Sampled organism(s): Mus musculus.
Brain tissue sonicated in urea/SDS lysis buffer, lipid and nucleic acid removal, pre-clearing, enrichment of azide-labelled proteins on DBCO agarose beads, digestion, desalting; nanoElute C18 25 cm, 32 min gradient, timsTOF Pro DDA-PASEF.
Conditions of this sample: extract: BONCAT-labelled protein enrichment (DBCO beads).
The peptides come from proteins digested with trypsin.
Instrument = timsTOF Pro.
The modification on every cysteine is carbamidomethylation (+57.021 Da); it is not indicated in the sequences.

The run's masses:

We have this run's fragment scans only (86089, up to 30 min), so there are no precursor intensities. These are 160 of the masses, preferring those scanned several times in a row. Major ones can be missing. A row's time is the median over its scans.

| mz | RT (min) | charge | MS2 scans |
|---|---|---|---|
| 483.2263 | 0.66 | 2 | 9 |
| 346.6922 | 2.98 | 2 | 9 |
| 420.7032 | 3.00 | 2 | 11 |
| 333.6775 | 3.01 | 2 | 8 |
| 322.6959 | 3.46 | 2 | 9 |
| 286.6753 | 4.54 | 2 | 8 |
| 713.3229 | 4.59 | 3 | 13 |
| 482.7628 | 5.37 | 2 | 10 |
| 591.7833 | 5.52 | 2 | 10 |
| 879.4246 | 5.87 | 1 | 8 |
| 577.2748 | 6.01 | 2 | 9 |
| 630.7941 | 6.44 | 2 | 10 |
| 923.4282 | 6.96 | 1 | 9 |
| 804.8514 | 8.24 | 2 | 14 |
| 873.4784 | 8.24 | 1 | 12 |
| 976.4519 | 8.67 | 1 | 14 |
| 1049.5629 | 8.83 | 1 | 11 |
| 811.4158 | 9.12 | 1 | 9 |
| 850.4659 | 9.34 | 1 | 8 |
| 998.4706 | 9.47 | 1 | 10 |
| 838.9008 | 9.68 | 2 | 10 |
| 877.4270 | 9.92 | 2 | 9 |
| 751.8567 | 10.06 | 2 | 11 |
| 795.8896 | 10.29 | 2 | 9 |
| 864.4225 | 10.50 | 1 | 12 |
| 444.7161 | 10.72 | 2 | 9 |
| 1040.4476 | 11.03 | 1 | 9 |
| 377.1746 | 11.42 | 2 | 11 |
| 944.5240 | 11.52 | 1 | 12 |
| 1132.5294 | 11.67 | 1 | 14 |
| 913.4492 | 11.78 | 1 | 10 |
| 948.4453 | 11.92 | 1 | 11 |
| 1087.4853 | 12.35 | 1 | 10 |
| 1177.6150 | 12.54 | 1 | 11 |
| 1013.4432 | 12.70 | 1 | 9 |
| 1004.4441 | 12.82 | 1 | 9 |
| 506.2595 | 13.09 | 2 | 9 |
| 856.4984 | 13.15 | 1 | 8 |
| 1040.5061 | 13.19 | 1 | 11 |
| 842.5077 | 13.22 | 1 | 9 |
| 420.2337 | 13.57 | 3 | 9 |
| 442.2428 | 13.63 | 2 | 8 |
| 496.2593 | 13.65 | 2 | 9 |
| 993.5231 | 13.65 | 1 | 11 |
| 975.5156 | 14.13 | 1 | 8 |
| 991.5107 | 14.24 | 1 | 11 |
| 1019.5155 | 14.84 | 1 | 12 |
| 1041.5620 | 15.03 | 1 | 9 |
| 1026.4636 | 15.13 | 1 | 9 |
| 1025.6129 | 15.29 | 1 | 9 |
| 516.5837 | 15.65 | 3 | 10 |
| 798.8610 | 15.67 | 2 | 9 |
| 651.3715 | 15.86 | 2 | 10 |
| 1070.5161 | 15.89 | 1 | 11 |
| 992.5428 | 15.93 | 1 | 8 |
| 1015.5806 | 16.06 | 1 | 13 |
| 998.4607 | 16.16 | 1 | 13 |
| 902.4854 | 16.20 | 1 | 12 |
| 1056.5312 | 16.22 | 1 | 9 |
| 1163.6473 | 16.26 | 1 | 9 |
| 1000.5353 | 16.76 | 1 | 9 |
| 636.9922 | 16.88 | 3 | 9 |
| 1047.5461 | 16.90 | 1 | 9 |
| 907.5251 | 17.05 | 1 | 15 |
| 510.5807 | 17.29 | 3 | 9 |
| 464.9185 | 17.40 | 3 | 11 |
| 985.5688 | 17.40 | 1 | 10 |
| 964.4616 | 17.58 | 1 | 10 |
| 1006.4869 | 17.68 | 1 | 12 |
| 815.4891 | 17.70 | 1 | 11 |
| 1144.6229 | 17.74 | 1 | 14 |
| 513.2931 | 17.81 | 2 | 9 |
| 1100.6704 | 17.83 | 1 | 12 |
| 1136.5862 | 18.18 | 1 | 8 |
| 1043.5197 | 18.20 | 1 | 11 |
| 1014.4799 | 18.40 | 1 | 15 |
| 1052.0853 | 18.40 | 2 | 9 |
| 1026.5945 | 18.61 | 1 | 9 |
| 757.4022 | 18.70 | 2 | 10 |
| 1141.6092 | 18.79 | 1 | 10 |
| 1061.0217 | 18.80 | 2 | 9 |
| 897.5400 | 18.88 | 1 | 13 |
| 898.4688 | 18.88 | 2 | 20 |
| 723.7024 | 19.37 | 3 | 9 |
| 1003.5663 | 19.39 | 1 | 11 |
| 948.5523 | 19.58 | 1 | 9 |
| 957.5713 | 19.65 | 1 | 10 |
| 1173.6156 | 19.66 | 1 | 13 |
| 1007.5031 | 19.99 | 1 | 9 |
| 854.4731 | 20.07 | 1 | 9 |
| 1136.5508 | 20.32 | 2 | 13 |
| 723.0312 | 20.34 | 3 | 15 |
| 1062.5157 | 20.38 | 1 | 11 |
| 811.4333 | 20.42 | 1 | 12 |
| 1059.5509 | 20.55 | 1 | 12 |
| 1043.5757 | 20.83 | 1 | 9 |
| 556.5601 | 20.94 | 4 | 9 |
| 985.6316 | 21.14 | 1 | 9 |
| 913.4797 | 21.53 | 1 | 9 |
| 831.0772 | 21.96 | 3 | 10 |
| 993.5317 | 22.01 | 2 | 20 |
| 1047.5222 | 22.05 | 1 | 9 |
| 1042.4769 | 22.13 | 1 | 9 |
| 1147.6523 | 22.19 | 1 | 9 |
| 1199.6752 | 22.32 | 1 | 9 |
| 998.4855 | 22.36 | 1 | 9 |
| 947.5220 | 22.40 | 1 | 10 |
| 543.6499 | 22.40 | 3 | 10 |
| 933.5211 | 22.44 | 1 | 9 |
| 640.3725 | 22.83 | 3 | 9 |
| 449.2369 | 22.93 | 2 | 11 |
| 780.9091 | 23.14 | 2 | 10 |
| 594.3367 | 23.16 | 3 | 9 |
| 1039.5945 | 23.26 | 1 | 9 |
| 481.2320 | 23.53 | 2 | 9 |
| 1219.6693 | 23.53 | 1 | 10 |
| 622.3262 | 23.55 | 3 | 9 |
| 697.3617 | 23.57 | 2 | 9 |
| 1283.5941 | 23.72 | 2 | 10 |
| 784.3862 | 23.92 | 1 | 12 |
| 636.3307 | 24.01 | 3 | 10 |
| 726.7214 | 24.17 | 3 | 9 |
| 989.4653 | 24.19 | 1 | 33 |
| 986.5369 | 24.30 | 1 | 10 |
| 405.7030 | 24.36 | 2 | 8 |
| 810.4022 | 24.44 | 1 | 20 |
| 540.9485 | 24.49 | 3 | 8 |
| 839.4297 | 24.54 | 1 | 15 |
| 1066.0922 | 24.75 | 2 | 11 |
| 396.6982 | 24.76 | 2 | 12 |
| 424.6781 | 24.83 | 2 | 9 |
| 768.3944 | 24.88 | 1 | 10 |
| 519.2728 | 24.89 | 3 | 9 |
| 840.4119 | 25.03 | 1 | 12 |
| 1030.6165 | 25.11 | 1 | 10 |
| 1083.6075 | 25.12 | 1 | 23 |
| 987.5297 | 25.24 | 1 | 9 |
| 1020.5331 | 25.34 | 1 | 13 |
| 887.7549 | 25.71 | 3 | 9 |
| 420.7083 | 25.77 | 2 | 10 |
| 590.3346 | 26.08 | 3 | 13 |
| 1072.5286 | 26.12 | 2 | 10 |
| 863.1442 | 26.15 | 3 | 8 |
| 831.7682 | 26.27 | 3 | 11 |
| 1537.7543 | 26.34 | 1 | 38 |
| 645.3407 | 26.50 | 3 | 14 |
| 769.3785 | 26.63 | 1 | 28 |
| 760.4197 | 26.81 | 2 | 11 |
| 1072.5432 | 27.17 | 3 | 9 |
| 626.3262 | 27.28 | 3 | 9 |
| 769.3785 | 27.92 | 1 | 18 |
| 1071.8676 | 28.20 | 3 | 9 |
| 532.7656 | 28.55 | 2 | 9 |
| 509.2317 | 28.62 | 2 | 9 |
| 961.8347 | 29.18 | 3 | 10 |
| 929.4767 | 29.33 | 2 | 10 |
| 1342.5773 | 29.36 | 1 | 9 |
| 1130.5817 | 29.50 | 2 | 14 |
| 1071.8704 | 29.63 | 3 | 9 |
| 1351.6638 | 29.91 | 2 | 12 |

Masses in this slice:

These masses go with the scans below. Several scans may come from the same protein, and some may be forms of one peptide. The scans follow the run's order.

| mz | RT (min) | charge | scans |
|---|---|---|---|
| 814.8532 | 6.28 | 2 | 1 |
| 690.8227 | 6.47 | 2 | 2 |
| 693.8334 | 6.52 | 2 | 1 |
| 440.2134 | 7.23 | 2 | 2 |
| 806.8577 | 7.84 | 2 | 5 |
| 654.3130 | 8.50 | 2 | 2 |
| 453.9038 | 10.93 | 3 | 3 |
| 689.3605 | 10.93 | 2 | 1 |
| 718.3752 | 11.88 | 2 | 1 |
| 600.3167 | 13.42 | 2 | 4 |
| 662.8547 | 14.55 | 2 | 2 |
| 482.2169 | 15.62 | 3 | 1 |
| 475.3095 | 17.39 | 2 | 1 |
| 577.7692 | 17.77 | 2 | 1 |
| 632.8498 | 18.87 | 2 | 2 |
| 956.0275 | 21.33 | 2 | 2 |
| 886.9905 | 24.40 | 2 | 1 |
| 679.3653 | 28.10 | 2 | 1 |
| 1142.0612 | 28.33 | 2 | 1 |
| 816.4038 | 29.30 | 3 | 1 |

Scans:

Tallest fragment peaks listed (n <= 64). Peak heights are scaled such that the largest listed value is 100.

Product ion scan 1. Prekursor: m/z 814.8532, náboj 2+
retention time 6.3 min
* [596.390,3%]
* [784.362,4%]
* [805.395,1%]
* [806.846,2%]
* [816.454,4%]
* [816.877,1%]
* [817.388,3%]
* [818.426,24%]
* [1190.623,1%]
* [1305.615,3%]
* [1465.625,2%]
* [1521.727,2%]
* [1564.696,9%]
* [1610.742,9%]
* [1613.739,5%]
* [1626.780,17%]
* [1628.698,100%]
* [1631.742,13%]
Ion assignments: 596.390 [y(5)], 1305.615 [y(11)], 1465.625 [y(12) +C], 1628.698 [precursor]
Sequence: YCNCNSSM(ox)PRPVK
Match confidence: 90%
Source protein: Phosphofurin acidic cluster sorting protein 1 (Pacs1, Q8K212)

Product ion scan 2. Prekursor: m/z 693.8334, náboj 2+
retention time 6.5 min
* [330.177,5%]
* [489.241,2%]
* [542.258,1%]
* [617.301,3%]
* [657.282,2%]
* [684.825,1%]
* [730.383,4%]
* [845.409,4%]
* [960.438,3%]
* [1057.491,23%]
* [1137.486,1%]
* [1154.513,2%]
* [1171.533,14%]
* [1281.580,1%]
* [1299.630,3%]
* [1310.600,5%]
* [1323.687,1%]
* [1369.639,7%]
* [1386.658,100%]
Ion assignments: 489.241 [y(4)], 617.301 [y(5) +Q], 730.383 [y(6) +L], 845.409 [y(7) +D], 960.438 [y(8) +D], 1057.491 [y(9) +P], 1171.533 [y(10) +N], 1299.630 [y(11) +K], 330.177 [b(3) +SKN], 542.258 [b(5) +PD], 657.282 [b(6) +D], 1154.513 [y(10)-NH3], 684.825 [precursor-H2O++], 1386.658 [precursor]
Sequence: SKNPDDLQEANR
Match confidence: 99%
Source protein: ADP-ribosylation factor-binding protein GGA3 (Gga3, Q8BMI3)

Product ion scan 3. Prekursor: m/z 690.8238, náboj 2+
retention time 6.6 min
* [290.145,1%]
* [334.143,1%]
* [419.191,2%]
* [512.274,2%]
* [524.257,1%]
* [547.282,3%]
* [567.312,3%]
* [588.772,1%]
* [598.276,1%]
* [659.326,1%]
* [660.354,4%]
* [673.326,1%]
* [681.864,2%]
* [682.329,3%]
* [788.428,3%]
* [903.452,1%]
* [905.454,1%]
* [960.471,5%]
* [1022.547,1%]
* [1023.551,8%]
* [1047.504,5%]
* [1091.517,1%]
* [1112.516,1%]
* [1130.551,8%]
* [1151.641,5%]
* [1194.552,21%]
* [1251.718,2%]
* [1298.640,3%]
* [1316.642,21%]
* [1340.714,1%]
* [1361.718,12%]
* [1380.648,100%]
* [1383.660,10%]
Ion assignments: 290.145 [y(2) +DR], 419.191 [y(3) +E], 547.282 [y(4) +K], 788.428 [y(6) +QL], 903.452 [y(7) +D], 960.471 [y(8) +G], 1047.504 [y(9) +S], 524.257 [y(9)++], 1194.552 [y(10) +M(ox)], 334.143 [b(3) +SVM(ox)], 1091.517 [b(10)], 1130.551 [y(10)-CH4SO], 588.772 [y(10)-H2O++], 1380.648 [precursor]
Sequence: SVM(ox)SGDQLKEDR
Match confidence: 99%
Source protein: GTPase-activating protein and VPS9 domain-containing protein 1 (Gapvd1, Q6PAR5)

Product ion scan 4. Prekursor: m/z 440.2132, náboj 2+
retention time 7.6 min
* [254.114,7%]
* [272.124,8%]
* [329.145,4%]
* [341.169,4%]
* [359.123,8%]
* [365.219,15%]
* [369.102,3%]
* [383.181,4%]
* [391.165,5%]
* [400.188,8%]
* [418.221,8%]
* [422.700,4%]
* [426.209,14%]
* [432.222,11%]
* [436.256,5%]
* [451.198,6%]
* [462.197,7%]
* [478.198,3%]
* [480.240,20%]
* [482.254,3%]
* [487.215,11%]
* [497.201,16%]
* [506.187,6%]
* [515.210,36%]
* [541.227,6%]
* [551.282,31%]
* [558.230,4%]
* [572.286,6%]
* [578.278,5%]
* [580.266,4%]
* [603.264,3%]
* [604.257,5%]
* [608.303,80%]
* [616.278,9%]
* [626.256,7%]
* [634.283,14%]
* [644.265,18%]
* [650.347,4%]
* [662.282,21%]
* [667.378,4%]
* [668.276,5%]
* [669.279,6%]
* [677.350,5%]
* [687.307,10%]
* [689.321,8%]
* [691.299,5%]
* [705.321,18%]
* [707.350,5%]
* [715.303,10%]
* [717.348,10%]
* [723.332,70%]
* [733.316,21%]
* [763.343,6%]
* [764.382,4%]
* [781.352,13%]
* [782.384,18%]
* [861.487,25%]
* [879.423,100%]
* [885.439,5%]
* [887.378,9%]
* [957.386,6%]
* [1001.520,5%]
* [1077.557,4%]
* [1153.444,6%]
Ion assignments: 365.219 [y(3) +FAK], 480.240 [y(4) +D], 551.282 [y(5) +A], 608.303 [y(6) +G], 723.332 [y(7) +D], 272.124 [b(2) +(fo)-KD], 329.145 [b(3) +G], 400.188 [b(4) +A], 515.210 [b(5) +D], 662.282 [b(6) +F], 733.316 [b(7) +A], 705.321 [y(7)-H2O], 254.114 [b(2)-H2O], 497.201 [b(5)-H2O], 644.265 [b(6)-H2O], 715.303 [b(7)-H2O], 487.215 [a(5)], 634.283 [a(6)], 879.423 [precursor], 359.123 [DGAD internal]
Sequence: (fo)-KDGADFAK
Match confidence: 90%
Source protein: Fructose-bisphosphate aldolase A (Aldoa, P05064) (or a close relative)

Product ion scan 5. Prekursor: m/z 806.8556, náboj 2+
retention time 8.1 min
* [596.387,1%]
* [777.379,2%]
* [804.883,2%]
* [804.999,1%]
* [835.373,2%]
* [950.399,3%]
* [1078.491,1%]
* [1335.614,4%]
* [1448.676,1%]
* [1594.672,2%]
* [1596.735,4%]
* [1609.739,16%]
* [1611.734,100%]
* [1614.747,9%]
Ion assignments: 596.387 [y(5)]
Sequence: YCNCNSSMPRPVK
Match confidence: 60%
Also possible: something else (confidence 40%)
Source protein: Phosphofurin acidic cluster sorting protein 1 (Pacs1, Q8K212), if the peptide is right
Looks chimeric with: YLAADKDGNVTCER [z=2] - 777.379 [b(7)], 835.373 [y(7)], 950.399 [y(8)], 1078.491 [y(9)], 1448.676 [y(13)]

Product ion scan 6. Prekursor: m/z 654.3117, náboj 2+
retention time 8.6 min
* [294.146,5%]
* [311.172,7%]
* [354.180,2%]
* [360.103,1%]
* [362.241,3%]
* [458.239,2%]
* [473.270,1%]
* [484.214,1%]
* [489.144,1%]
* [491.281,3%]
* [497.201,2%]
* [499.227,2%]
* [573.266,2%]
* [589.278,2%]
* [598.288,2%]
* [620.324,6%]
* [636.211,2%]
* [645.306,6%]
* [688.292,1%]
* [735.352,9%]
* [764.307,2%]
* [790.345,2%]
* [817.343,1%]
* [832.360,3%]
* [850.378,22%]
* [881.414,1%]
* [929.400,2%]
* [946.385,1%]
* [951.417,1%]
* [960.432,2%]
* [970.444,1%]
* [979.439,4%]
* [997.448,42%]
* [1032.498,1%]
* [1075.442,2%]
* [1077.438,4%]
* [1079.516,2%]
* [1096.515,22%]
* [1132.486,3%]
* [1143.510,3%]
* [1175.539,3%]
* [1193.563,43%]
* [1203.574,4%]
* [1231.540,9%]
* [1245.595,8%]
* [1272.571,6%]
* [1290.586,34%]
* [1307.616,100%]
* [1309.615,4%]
Ion assignments: 362.241 [y(3) +KSK], 491.281 [y(4) +E], 620.324 [y(5) +E], 735.352 [y(6) +D], 850.378 [y(7) +D], 997.448 [y(8) +F], 499.227 [y(8)++], 1096.515 [y(9) +V], 1193.563 [y(10) +P], 311.172 [b(3) +NPV], 458.239 [b(4) +F], 573.266 [b(5) +D], 688.292 [b(6) +D], 817.343 [b(7) +E], 946.385 [b(8) +E], 473.270 [y(4)-H2O], 832.360 [y(7)-H2O], 979.439 [y(8)-H2O], 294.146 [b(3)-NH3], 645.306 [precursor-H2O++], 1307.616 [precursor], 360.103 [DDE internal], 489.144 [DDEE internal]
Sequence: NPVFDDEEKSK
Match confidence: 99%
Source protein: ADP-ribosylation factor-binding protein GGA3 (Gga3, Q8BMI3)

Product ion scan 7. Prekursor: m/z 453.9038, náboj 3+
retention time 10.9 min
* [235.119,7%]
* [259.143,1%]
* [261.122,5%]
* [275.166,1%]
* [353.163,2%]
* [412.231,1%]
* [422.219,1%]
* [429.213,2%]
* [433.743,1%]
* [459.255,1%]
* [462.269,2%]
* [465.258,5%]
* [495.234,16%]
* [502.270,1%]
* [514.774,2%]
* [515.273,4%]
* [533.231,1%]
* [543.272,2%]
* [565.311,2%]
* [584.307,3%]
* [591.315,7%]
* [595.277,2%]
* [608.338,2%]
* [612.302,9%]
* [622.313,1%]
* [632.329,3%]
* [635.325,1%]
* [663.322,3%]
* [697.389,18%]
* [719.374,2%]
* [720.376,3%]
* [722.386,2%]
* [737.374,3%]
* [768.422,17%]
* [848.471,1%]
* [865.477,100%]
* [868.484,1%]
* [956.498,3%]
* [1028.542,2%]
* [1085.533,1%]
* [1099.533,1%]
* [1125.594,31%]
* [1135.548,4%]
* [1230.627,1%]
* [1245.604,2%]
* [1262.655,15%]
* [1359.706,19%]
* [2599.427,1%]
Ion assignments: 275.166 [y(2) +QK], 584.307 [y(5) +T(-h2o)PE], 697.389 [y(6) +L], 768.422 [y(7) +A], 865.477 [y(8) +P], 1028.542 [y(9) +Y], 514.774 [y(9)++], 1125.594 [y(10) +P], 1262.655 [y(11) +H], 235.119 [b(2) +PH], 495.234 [b(4) +PY], 663.322 [b(6) +PA], 956.498 [b(9) +LT(-h2o)P], 1085.533 [b(10) +E], 543.272 [b(10)++], 635.325 [a(6)], 1359.706 [precursor], 261.122 [PY internal], 429.213 [PYPA internal], 462.269 [PALT(-h2o)P internal], 591.315 [PALT(-h2o)PE internal]
Sequence: PHPYPALT(-h2o)PEQK
Match confidence: 70%
Also possible: PHPYPALTPE(-h2o)QK (confidence 15%); something else (confidence 15%)
Source protein: Fructose-bisphosphate aldolase A (Aldoa, P05064)

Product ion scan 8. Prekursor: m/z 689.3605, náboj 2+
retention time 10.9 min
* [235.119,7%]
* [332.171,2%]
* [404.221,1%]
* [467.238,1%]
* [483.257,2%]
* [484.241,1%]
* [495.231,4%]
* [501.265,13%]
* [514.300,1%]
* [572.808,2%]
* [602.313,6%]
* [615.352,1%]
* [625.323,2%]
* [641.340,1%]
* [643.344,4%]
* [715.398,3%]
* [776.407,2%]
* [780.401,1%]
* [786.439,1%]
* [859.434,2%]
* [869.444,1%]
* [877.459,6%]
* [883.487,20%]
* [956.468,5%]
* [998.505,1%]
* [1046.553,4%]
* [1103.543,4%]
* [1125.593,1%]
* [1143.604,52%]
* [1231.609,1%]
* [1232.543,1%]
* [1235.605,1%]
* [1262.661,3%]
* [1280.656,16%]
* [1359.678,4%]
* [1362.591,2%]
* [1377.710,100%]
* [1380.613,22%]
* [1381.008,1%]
Ion assignments: 501.265 [y(4)], 602.313 [y(5) +T], 715.398 [y(6) +L], 786.439 [y(7) +A], 883.487 [y(8) +P], 1046.553 [y(9) +Y], 1143.604 [y(10) +P], 1280.656 [y(11) +H], 235.119 [b(2) +PH], 332.171 [b(3) +P], 495.231 [b(4) +Y], 776.407 [b(7) +PAL], 877.459 [b(8) +T], 1103.543 [b(10) +PE], 1231.609 [b(11) +Q], 483.257 [y(4)-H2O], 484.241 [y(4)-NH3], 1125.593 [y(10)-H2O], 1262.661 [y(11)-H2O], 859.434 [b(8)-H2O], 467.238 [a(4)], 1377.710 [precursor], 643.344 [PYPALT internal]
Sequence: PHPYPALTPEQK
Match confidence: 99%
Source protein: Fructose-bisphosphate aldolase A (Aldoa, P05064)

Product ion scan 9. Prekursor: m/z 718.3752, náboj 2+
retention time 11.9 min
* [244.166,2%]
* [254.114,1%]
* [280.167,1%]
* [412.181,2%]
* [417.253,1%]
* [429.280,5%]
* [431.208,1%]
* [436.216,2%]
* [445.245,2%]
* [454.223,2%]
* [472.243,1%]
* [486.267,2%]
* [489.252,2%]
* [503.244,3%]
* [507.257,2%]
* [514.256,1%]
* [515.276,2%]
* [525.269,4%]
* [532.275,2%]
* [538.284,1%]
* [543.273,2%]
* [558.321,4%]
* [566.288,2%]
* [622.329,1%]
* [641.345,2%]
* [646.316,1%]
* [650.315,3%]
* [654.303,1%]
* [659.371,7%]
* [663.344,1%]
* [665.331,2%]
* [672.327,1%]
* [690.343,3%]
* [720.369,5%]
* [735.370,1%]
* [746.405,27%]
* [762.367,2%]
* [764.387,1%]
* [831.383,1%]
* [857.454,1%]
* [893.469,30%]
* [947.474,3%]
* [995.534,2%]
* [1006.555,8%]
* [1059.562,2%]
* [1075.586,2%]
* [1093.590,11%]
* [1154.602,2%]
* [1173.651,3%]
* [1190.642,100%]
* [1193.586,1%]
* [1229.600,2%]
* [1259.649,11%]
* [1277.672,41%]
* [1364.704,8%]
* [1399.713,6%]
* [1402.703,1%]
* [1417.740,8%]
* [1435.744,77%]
Ion assignments: 244.166 [y(2) +PK], 429.280 [y(4) +GK], 558.321 [y(5) +E], 659.371 [y(6) +T], 746.405 [y(7) +S], 893.469 [y(8) +F], 1006.555 [y(9) +L], 1093.590 [y(10) +S], 1190.642 [y(11) +P], 1277.672 [y(12) +S], 1364.704 [y(13) +S], 543.273 [b(6)], 690.343 [b(7) +F], 1075.586 [y(10)-H2O], 538.284 [y(10)-H2O++], 1259.649 [y(12)-H2O], 412.181 [b(5)-H2O], 525.269 [b(6)-H2O], 672.327 [b(7)-H2O], 1435.744 [precursor], 445.245 [PSLF internal], 532.275 [PSLFS internal]
Sequence: ASSPSLFSTEGKPK
Match confidence: 99%
Source protein: SH3 domain-containing kinase-binding protein 1 (Sh3kbp1, Q8R550)

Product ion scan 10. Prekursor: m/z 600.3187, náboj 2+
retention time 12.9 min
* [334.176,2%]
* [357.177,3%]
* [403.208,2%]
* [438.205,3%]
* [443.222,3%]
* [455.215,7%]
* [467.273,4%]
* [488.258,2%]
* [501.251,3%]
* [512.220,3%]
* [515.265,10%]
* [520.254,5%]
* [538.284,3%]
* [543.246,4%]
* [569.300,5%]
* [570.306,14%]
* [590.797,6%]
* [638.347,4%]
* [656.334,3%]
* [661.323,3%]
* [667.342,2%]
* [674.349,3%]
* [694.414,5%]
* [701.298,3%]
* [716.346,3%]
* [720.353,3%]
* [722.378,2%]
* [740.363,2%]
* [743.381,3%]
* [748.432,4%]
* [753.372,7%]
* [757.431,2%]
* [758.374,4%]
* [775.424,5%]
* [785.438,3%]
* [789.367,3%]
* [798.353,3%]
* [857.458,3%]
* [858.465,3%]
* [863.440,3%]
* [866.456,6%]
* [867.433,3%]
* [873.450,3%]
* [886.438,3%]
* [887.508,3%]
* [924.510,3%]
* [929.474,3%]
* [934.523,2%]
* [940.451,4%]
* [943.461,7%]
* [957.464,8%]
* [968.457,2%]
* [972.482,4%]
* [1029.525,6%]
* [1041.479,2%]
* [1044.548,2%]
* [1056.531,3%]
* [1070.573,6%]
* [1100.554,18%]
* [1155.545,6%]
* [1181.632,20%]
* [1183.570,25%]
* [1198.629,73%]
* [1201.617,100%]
Ion assignments: 638.347 [y(5)], 753.372 [y(6) +D], 866.456 [y(7) +L], 1029.525 [y(8) +Y], 515.265 [y(8)++], 1100.554 [y(9) +A], 334.176 [b(3) +VAY]
Sequence: VAYLDKEFSK
Match confidence: 90%
Source protein: GRIP1-associated protein 1 (Gripap1, Q8VD04)

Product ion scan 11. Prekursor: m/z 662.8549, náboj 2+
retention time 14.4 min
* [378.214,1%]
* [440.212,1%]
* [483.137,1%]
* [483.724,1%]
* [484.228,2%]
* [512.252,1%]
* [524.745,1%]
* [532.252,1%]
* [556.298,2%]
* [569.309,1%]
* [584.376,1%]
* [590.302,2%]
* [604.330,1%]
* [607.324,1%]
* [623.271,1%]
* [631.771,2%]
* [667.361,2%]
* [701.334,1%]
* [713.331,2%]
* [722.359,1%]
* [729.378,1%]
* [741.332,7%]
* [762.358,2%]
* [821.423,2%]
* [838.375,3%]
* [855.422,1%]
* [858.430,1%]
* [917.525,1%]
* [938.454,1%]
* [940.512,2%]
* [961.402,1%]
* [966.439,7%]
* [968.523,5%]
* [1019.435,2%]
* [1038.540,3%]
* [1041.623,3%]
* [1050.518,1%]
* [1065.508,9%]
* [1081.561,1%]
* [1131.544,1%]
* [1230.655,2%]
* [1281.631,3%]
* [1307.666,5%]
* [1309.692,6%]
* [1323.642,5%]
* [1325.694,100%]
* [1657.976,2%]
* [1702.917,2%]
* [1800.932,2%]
Ion assignments: 584.376 [y(5)], 1041.623 [y(9)], 741.332 [b(7)], 838.375 [b(8) +P], 966.439 [b(9) +Q], 483.724 [b(9)++], 1065.508 [b(10) +V], 524.745 [b(10)-NH3++], 713.331 [a(7)]
Sequence: AD(-h2o)DGRPFPQVIK
Match confidence: 20%
Also possible: ADD(-h2o)GRPFPQVIK (confidence 20%); something else (confidence 60%)
Source protein: Fructose-bisphosphate aldolase A (Aldoa, P05064), if the peptide is right

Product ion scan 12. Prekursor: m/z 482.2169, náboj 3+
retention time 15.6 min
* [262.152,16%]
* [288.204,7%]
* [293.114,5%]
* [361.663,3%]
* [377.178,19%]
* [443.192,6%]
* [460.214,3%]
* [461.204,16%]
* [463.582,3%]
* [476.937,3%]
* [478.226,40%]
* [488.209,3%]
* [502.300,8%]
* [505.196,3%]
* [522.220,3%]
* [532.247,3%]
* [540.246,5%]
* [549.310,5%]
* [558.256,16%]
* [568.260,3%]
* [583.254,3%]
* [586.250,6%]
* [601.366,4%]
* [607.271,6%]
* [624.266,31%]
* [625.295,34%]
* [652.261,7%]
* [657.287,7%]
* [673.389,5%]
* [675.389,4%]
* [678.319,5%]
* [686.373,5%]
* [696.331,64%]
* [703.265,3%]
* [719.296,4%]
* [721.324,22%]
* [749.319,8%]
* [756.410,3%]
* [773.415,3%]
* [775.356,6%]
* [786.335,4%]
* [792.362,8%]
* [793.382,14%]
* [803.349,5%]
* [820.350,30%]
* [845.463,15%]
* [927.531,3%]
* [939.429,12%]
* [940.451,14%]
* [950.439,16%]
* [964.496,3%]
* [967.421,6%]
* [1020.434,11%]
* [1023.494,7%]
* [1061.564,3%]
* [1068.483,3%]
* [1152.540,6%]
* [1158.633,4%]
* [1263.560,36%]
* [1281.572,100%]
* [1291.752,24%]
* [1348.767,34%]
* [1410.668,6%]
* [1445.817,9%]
Ion assignments: 262.152 [y(2) +SR], 377.178 [y(3) +D], 478.226 [y(4) +T], 625.295 [y(5) +F], 696.331 [y(6) +A], 793.382 [y(7) +P], 1023.494 [y(9) +MV], 1152.540 [y(10) +E], 1281.572 [y(11) +E], 293.114 [b(2) +YE], 652.261 [b(5) +EMV], 749.319 [b(6) +P], 820.350 [b(7) +A], 967.421 [b(8) +F], 1068.483 [b(9) +T], 460.214 [y(4)-H2O], 461.204 [y(4)-NH3], 678.319 [y(6)-H2O], 568.260 [y(10)-NH3++], 1263.560 [y(11)-H2O], 624.266 [a(5)], 721.324 [a(6)], 792.362 [a(7)], 939.429 [a(8)]
Sequence: YEEMVPAFTDSR
Match confidence: 75%
Also possible: something else (confidence 25%)

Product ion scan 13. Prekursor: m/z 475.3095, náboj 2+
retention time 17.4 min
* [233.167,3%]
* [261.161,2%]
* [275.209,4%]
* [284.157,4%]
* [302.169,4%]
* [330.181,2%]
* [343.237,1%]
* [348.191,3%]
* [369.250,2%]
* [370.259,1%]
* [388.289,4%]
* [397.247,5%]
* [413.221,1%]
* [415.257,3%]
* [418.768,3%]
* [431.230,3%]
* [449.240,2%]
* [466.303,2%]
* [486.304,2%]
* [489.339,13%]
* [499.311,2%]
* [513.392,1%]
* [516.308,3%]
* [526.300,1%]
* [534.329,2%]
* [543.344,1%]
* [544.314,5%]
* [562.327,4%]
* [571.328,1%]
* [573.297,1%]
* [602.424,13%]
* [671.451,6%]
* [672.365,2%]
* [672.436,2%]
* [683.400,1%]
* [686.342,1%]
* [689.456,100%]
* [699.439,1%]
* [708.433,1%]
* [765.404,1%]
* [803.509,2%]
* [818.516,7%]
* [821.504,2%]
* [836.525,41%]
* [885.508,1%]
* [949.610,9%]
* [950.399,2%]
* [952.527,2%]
Ion assignments: 275.209 [y(2) +KK], 388.289 [y(3) +L], 489.339 [y(4) +T], 602.424 [y(5) +L], 689.456 [y(6) +S], 836.525 [y(7) +F], 418.768 [y(7)++], 261.161 [b(2) +LF], 348.191 [b(3) +S], 562.327 [b(5) +LT], 803.509 [b(7) +LK], 671.451 [y(6)-H2O], 672.436 [y(6)-NH3], 818.516 [y(7)-H2O], 330.181 [b(3)-H2O], 544.314 [b(5)-H2O], 233.167 [a(2)], 534.329 [a(5)], 466.303 [precursor-H2O++], 949.610 [precursor], 302.169 [SLT internal], 343.237 [TLK internal], 415.257 [SLTL internal], 449.240 [FSLT internal]
Sequence: LFSLTLKK
Match confidence: 99%
Source protein: Phosphofurin acidic cluster sorting protein 1 (Pacs1, Q8K212)

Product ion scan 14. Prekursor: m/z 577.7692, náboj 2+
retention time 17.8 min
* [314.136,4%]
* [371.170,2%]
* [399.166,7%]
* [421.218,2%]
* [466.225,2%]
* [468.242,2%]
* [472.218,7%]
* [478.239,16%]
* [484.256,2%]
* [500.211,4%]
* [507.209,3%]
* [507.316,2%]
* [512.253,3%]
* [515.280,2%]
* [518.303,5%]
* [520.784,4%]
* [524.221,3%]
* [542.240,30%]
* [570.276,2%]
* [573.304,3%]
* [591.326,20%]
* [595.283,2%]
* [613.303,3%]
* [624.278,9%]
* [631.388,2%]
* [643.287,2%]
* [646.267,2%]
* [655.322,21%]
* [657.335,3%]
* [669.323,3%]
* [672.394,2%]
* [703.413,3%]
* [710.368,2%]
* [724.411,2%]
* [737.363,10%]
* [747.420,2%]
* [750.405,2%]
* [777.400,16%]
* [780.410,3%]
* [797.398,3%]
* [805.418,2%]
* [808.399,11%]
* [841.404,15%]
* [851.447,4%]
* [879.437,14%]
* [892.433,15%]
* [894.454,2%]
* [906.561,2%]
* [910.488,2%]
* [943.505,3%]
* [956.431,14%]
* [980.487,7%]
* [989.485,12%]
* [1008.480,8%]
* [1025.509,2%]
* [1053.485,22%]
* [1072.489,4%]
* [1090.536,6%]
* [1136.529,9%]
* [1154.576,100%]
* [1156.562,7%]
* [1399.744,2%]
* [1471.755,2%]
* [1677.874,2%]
Ion assignments: 542.240 [y(4)], 655.322 [y(5) +L], 841.404 [y(6) +W], 956.431 [y(7) +D], 1053.485 [y(8) +P], 314.136 [b(3) +TPD], 500.211 [b(4) +W], 613.303 [b(5) +L], 421.218 [y(3)-CH4SO], 478.239 [y(4)-CH4SO], 591.326 [y(5)-CH4SO], 777.400 [y(6)-CH4SO], 892.433 [y(7)-CH4SO], 989.485 [y(8)-CH4SO], 595.283 [b(5)-H2O], 472.218 [a(4)], 399.166 [PDW internal], 512.253 [PDWL internal]
Sequence: TPDWLGYM(ox)R
Match confidence: 99%
Source protein: Phosphofurin acidic cluster sorting protein 1 (Pacs1, Q8K212) (or a close relative)

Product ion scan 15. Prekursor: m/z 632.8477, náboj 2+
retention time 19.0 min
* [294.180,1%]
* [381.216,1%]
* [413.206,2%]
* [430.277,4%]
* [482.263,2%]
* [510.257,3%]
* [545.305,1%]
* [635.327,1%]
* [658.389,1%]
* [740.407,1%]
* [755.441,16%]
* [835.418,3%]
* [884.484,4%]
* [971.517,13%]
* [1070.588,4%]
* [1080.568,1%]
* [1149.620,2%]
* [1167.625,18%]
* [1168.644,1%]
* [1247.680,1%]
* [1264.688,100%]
Ion assignments: 430.277 [y(4)], 545.305 [y(5) +D], 658.389 [y(6) +L], 755.441 [y(7) +P], 884.484 [y(8) +E], 971.517 [y(9) +S], 1070.588 [y(10) +V], 294.180 [b(3) +PPV], 381.216 [b(4) +S], 510.257 [b(5) +E], 835.418 [b(8) +PLD], 1149.620 [y(11)-H2O], 482.263 [a(5)], 1264.688 [precursor], 413.206 [PVSE internal]
Sequence: PPVSEPLDVVGR
Match confidence: 99%
Source protein: Phosphofurin acidic cluster sorting protein 1 (Pacs1, Q8K212)

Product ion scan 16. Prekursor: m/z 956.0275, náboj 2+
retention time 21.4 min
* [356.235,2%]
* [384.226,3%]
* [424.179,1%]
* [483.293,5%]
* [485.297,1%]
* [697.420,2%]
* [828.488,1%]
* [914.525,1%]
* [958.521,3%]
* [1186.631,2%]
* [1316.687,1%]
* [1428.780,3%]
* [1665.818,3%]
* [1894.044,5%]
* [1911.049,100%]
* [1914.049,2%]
Ion assignments: 914.525 [y(8)], 1186.631 [y(12)], 1428.780 [y(14) +LE], 384.226 [b(4)], 483.293 [b(5) +V], 1911.049 [precursor]
Sequence: AAQLVLEGGTGSHGVFLVR
Match confidence: 60%
Also possible: something else (confidence 40%)
Source protein: SH2B adapter protein 1 (Sh2b1, Q91ZM2), if the peptide is right

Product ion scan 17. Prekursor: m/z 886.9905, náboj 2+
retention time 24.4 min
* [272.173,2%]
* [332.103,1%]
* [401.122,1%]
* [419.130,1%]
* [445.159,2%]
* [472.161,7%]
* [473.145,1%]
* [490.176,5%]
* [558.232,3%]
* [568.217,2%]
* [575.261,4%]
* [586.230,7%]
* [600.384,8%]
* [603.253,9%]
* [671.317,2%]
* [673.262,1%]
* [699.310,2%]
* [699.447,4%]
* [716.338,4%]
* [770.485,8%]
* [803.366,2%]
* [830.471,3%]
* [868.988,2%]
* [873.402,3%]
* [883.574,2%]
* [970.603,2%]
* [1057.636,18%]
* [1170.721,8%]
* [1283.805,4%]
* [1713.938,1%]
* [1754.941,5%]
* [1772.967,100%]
Ion assignments: 272.173 [y(2) +PR], 600.384 [y(5) +SLK], 699.447 [y(6) +V], 770.485 [y(7) +A], 883.574 [y(8) +L], 970.603 [y(9) +S], 1057.636 [y(10) +S], 1170.721 [y(11) +I], 1283.805 [y(12) +L], 332.103 [b(3) +NCG], 419.130 [b(4) +S], 490.176 [b(5) +A], 603.253 [b(6) +L], 716.338 [b(7) +I], 803.366 [b(8) +S], 401.122 [b(4)-H2O], 472.161 [b(5)-H2O], 473.145 [b(5)-NH3], 586.230 [b(6)-NH3], 699.310 [b(7)-NH3], 575.261 [a(6)], 1772.967 [precursor]
Sequence: NCGSALISSLAVSLKPR
Match confidence: 99%
Source protein: CWF19-like protein 1 (Cwf19l1, Q8CI33)

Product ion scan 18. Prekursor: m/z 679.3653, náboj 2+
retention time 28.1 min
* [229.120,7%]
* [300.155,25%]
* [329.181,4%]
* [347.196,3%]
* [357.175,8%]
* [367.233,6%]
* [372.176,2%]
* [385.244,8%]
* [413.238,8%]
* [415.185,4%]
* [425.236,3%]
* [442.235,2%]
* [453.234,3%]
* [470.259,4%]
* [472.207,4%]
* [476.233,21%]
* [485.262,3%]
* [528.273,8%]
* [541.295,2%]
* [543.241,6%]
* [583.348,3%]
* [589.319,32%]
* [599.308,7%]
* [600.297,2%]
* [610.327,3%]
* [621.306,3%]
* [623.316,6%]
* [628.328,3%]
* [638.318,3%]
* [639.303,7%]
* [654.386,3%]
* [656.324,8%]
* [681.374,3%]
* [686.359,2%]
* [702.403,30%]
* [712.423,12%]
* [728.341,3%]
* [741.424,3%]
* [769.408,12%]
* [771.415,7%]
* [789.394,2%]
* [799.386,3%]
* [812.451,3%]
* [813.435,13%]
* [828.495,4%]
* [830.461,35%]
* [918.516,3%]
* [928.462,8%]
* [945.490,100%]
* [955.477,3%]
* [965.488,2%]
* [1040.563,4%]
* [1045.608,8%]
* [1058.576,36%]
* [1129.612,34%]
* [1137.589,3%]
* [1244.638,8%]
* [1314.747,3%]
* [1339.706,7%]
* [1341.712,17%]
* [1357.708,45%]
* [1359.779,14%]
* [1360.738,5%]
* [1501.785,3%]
Ion assignments: 347.196 [y(3) +EAK], 476.233 [y(4) +E], 589.319 [y(5) +L], 702.403 [y(6) +L], 830.461 [y(7) +Q], 945.490 [y(8) +D], 1058.576 [y(9) +L], 1129.612 [y(10) +A], 1244.638 [y(11) +D], 229.120 [b(2) +LD], 300.155 [b(3) +A], 413.238 [b(4) +L], 656.324 [b(6) +DQ], 769.408 [b(7) +L], 329.181 [y(3)-H2O], 812.451 [y(7)-H2O], 813.435 [y(7)-NH3], 928.462 [y(8)-NH3], 1040.563 [y(9)-H2O], 638.318 [b(6)-H2O], 639.303 [b(6)-NH3], 385.244 [a(4)], 628.328 [a(6)], 357.175 [LDQ internal], 372.176 [LEE internal], 415.185 [DALD internal], 470.259 [LDQL internal], 485.262 [LLEE internal]
Sequence: LDALDQLLEEAK
Match confidence: 99%
Source protein: ADP-ribosylation factor-binding protein GGA3 (Gga3, Q8BMI3)

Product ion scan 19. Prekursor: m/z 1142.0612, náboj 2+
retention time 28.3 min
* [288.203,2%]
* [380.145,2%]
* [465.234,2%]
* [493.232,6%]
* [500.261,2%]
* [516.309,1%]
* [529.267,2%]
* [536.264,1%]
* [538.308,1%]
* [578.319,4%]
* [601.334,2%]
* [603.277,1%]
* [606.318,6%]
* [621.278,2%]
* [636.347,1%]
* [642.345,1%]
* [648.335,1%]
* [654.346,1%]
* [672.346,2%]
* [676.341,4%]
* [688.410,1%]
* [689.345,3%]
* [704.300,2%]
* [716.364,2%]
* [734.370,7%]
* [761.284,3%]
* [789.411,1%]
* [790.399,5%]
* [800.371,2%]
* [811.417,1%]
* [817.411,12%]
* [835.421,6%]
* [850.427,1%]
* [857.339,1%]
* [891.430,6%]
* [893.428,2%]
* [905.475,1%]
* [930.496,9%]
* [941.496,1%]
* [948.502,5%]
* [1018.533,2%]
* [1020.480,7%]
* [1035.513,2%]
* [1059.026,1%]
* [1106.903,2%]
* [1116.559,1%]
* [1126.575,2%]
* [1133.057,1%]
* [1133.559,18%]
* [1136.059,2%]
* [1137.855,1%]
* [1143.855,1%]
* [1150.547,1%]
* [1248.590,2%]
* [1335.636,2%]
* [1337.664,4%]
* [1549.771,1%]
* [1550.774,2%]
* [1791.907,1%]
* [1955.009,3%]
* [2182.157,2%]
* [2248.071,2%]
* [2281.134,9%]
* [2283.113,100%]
Ion assignments: 288.203 [y(2) +LR], 516.309 [y(4) +LD], 676.341 [y(5) +C], 790.399 [y(6) +N], 891.430 [y(7) +T], 1020.480 [y(8) +E], 1133.559 [y(9) +L], 1248.590 [y(10) +D], 1335.636 [y(11) +S], 1549.771 [y(13) +TI], 493.232 [b(4)], 606.318 [b(5) +L], 734.370 [b(6) +Q], 835.421 [b(7) +T], 948.502 [b(8) +I], 1150.547 [b(10) +SD], 716.364 [b(6)-H2O], 817.411 [b(7)-H2O], 930.496 [b(8)-H2O], 465.234 [a(4)], 578.319 [a(5)], 1133.057 [precursor-H2O++], 2283.113 [precursor], 380.145 [SEY internal]
Sequence: ISEYLQTISDLETNCLDLR
Match confidence: 99%
Source protein: Autophagy-related protein 16-1 (Atg16l1, Q8C0J2)

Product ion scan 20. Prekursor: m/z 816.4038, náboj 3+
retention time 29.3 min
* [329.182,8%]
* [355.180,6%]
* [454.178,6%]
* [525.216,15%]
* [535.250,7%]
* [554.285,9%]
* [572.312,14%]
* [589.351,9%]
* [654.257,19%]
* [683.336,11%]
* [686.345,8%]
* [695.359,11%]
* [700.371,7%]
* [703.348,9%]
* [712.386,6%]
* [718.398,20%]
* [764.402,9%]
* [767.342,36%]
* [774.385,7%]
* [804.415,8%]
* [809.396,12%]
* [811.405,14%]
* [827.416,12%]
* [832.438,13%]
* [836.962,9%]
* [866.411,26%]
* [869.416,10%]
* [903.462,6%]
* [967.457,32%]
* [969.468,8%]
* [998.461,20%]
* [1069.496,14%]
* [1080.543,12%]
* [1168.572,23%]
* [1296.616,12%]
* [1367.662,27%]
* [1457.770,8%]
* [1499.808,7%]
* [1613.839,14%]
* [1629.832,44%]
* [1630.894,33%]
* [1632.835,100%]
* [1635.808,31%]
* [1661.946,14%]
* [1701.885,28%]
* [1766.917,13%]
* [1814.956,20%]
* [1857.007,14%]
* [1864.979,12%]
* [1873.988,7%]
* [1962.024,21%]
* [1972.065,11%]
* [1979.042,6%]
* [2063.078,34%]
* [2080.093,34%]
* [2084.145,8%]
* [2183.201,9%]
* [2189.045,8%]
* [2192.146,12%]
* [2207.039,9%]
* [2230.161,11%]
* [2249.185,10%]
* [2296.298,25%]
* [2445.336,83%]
Ion assignments: 454.178 [y(3) +CM(ox)K], 525.216 [y(4) +A], 654.257 [y(5) +E], 767.342 [y(6) +L], 866.411 [y(7) +V], 967.457 [y(8) +T], 1080.543 [y(9) +L], 329.182 [b(3) +IQS], 683.336 [b(6) +PQE], 869.416 [b(7) +W], 998.461 [b(8) +E], 1069.496 [b(9) +A], 1168.572 [b(10) +V], 1296.616 [b(11) +Q], 1367.662 [b(12) +A], 703.348 [y(6)-CH4SO], 903.462 [y(8)-CH4SO], 2189.045 [y(19)-NH3]
Sequence: IQSPQEWEAVQALTVLEACM(ox)K
Match confidence: 99%
Source protein: ADP-ribosylation factor-binding protein GGA3 (Gga3, Q8BMI3)

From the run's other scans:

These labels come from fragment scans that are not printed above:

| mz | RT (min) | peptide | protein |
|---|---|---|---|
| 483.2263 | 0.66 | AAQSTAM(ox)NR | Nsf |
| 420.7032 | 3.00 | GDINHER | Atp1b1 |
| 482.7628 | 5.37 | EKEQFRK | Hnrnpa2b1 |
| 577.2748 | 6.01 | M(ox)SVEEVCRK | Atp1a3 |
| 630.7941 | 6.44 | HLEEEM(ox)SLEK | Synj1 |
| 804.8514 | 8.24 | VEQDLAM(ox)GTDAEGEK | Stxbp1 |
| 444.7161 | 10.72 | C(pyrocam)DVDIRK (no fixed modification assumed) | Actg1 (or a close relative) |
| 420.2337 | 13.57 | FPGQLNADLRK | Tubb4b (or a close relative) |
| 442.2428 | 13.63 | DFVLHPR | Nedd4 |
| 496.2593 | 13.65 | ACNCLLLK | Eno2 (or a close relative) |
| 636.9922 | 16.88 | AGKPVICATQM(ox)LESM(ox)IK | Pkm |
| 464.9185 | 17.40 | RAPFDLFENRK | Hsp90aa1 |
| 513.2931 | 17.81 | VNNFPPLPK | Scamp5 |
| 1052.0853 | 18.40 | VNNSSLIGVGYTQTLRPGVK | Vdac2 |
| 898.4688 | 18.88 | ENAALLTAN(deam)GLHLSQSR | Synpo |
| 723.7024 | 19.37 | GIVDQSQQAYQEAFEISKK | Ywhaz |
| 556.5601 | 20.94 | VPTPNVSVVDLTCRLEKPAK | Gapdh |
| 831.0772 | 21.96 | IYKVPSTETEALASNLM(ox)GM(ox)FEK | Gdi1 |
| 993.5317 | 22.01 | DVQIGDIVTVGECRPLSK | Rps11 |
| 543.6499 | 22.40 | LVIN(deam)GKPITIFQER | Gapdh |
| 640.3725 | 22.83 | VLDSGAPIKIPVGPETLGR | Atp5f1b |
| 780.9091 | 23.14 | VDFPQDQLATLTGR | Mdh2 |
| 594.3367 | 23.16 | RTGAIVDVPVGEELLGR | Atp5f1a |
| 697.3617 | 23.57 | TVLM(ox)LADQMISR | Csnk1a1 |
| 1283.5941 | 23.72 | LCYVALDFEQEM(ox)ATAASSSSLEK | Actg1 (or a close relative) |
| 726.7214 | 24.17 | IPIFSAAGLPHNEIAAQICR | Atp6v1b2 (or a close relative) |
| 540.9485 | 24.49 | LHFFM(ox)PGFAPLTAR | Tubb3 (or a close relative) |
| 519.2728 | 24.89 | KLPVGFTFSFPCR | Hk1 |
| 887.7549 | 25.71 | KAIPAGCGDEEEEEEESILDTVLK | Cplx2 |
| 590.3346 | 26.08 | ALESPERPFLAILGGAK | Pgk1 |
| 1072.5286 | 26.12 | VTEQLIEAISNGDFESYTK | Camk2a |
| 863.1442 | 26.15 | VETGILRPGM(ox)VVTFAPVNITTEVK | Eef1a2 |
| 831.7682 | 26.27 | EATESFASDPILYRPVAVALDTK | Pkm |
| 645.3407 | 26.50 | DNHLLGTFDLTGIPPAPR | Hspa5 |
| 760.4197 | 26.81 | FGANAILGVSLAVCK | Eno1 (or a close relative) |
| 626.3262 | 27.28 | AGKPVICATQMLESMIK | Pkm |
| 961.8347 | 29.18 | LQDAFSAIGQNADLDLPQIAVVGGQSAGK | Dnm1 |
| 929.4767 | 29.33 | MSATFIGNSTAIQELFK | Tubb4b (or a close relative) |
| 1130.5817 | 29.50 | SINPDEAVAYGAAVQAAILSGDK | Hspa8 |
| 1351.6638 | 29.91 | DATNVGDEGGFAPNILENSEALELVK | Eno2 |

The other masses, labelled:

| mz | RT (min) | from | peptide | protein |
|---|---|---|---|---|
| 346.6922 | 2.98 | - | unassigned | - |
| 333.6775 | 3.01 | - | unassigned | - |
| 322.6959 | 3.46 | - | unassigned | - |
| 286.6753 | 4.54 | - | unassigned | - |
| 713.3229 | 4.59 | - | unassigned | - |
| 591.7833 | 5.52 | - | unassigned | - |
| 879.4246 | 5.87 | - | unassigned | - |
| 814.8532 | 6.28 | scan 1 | YCNCNSSM(ox)PRPVK | Pacs1 |
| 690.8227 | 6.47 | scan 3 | SVM(ox)SGDQLKEDR | Gapvd1 |
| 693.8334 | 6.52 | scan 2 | SKNPDDLQEANR | Gga3 |
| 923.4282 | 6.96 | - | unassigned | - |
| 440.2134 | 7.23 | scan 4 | (fo)-KDGADFAK | Aldoa (or a close relative) |
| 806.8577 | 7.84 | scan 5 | YCNCNSSMPRPVK (uncertain) | Pacs1, if the peptide is right |
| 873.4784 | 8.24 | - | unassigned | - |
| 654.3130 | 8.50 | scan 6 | NPVFDDEEKSK | Gga3 |
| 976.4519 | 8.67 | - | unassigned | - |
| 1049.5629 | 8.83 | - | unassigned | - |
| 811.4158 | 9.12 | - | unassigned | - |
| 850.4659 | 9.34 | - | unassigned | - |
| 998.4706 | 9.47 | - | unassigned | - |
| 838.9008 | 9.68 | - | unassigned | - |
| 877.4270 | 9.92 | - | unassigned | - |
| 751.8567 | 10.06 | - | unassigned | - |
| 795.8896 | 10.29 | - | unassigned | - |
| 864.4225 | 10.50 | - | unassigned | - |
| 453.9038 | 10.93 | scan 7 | PHPYPALT(-h2o)PEQK (site uncertain) | Aldoa |
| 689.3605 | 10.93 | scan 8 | PHPYPALTPEQK | Aldoa |
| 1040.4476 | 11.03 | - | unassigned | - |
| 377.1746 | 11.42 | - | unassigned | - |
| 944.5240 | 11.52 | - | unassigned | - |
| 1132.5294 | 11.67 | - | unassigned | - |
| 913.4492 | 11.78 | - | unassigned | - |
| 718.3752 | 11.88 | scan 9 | ASSPSLFSTEGKPK | Sh3kbp1 |
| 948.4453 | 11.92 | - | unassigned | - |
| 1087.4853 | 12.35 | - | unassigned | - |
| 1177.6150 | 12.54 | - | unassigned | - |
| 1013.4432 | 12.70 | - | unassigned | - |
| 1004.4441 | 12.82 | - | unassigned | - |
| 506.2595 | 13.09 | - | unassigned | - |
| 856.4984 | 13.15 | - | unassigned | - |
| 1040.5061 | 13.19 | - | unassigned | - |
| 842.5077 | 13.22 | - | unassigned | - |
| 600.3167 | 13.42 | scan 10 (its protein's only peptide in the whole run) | VAYLDKEFSK | Gripap1 (rests on one peptide) |
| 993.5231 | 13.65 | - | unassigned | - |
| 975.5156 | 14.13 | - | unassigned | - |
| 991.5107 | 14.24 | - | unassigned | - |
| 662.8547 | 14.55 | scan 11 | AD(-h2o)DGRPFPQVIK (only a guess) | Aldoa, if the peptide is right |
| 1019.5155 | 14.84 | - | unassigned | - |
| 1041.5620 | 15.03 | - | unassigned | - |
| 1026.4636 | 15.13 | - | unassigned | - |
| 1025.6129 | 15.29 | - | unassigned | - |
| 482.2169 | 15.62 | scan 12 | YEEMVPAFTDSR (uncertain) | - |
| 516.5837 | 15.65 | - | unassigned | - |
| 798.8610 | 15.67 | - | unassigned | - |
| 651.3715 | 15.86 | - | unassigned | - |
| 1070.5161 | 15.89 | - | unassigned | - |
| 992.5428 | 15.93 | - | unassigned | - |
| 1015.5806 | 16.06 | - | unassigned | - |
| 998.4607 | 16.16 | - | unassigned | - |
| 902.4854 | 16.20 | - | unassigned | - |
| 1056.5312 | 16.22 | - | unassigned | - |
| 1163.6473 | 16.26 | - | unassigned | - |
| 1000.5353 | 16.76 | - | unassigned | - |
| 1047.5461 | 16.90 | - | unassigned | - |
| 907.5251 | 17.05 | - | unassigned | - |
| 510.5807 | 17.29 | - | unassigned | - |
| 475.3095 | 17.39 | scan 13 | LFSLTLKK | Pacs1 |
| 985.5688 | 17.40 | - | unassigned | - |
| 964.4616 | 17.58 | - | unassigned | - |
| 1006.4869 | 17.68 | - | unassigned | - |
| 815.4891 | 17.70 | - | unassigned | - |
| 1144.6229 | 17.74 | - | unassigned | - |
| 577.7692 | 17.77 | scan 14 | TPDWLGYM(ox)R | Pacs1 (or a close relative) |
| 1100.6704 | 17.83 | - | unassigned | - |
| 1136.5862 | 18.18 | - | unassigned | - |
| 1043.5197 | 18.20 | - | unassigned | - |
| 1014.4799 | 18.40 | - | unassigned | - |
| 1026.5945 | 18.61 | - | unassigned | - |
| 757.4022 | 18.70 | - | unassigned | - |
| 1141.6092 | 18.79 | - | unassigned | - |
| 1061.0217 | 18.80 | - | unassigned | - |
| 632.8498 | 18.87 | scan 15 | PPVSEPLDVVGR | Pacs1 |
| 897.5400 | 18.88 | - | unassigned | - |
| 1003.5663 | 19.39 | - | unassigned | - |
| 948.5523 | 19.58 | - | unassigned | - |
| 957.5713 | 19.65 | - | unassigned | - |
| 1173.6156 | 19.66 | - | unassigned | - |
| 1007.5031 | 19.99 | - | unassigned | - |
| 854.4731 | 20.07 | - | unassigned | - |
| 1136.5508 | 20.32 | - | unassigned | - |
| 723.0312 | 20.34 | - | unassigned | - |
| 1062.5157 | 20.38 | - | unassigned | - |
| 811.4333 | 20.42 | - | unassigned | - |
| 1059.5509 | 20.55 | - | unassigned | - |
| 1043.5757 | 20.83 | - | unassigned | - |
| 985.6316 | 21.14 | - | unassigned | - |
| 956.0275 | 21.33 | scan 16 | AAQLVLEGGTGSHGVFLVR (uncertain) | Sh2b1, if the peptide is right |
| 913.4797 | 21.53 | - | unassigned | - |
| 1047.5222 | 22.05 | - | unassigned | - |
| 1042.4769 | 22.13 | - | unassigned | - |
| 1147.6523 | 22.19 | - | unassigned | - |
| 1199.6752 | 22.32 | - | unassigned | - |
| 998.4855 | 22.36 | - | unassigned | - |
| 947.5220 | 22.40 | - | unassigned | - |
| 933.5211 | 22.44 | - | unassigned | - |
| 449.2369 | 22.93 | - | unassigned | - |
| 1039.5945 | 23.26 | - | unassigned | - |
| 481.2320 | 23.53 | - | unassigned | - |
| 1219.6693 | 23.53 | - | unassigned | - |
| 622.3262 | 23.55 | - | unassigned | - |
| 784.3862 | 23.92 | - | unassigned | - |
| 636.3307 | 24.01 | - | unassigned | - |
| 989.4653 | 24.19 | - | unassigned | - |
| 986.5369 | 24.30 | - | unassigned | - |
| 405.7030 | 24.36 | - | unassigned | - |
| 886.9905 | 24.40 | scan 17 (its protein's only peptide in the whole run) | NCGSALISSLAVSLKPR | Cwf19l1 (rests on one peptide) |
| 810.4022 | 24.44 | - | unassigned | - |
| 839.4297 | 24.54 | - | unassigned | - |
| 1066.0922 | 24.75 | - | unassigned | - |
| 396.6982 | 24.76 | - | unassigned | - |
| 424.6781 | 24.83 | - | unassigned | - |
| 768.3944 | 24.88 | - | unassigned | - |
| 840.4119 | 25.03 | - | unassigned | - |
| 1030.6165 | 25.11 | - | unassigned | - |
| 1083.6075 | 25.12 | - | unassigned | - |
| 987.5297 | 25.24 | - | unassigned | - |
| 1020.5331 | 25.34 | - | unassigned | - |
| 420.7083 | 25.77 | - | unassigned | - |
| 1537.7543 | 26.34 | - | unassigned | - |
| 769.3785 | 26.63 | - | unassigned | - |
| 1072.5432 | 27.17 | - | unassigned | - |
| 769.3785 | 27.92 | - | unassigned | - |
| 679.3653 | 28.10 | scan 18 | LDALDQLLEEAK | Gga3 |
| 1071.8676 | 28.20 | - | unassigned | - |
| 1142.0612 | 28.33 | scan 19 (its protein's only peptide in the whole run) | ISEYLQTISDLETNCLDLR | Atg16l1 (rests on one peptide) |
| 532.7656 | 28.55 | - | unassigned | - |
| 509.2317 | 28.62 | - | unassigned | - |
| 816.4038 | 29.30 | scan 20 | IQSPQEWEAVQALTVLEACM(ox)K | Gga3 |
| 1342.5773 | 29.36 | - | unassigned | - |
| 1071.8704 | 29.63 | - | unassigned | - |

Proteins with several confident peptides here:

- Scans 1, 13, 14 and 15: 4 peptides of Phosphofurin acidic cluster sorting protein 1 (Pacs1, Q8K212). These scans cover residues 118-125, 611-623, 648-656 and 696-707 of its 961 residues. 1 of the peptides could also come from a close relative. Scan 5 may belong here too.
- Scans 2, 6, 18 and 20: 4 peptides of ADP-ribosylation factor-binding protein GGA3 (Gga3, Q8BMI3). These scans cover residues 54-74, 166-176, 184-195 and 508-519 of its 718 residues.
- Scans 4, 7 and 8: 2 peptides of Fructose-bisphosphate aldolase A (Aldoa, P05064). These scans cover residues 2-13 and 140-147 of its 364 residues. 1 of the peptides could also come from a close relative. Scan 11 may belong here too.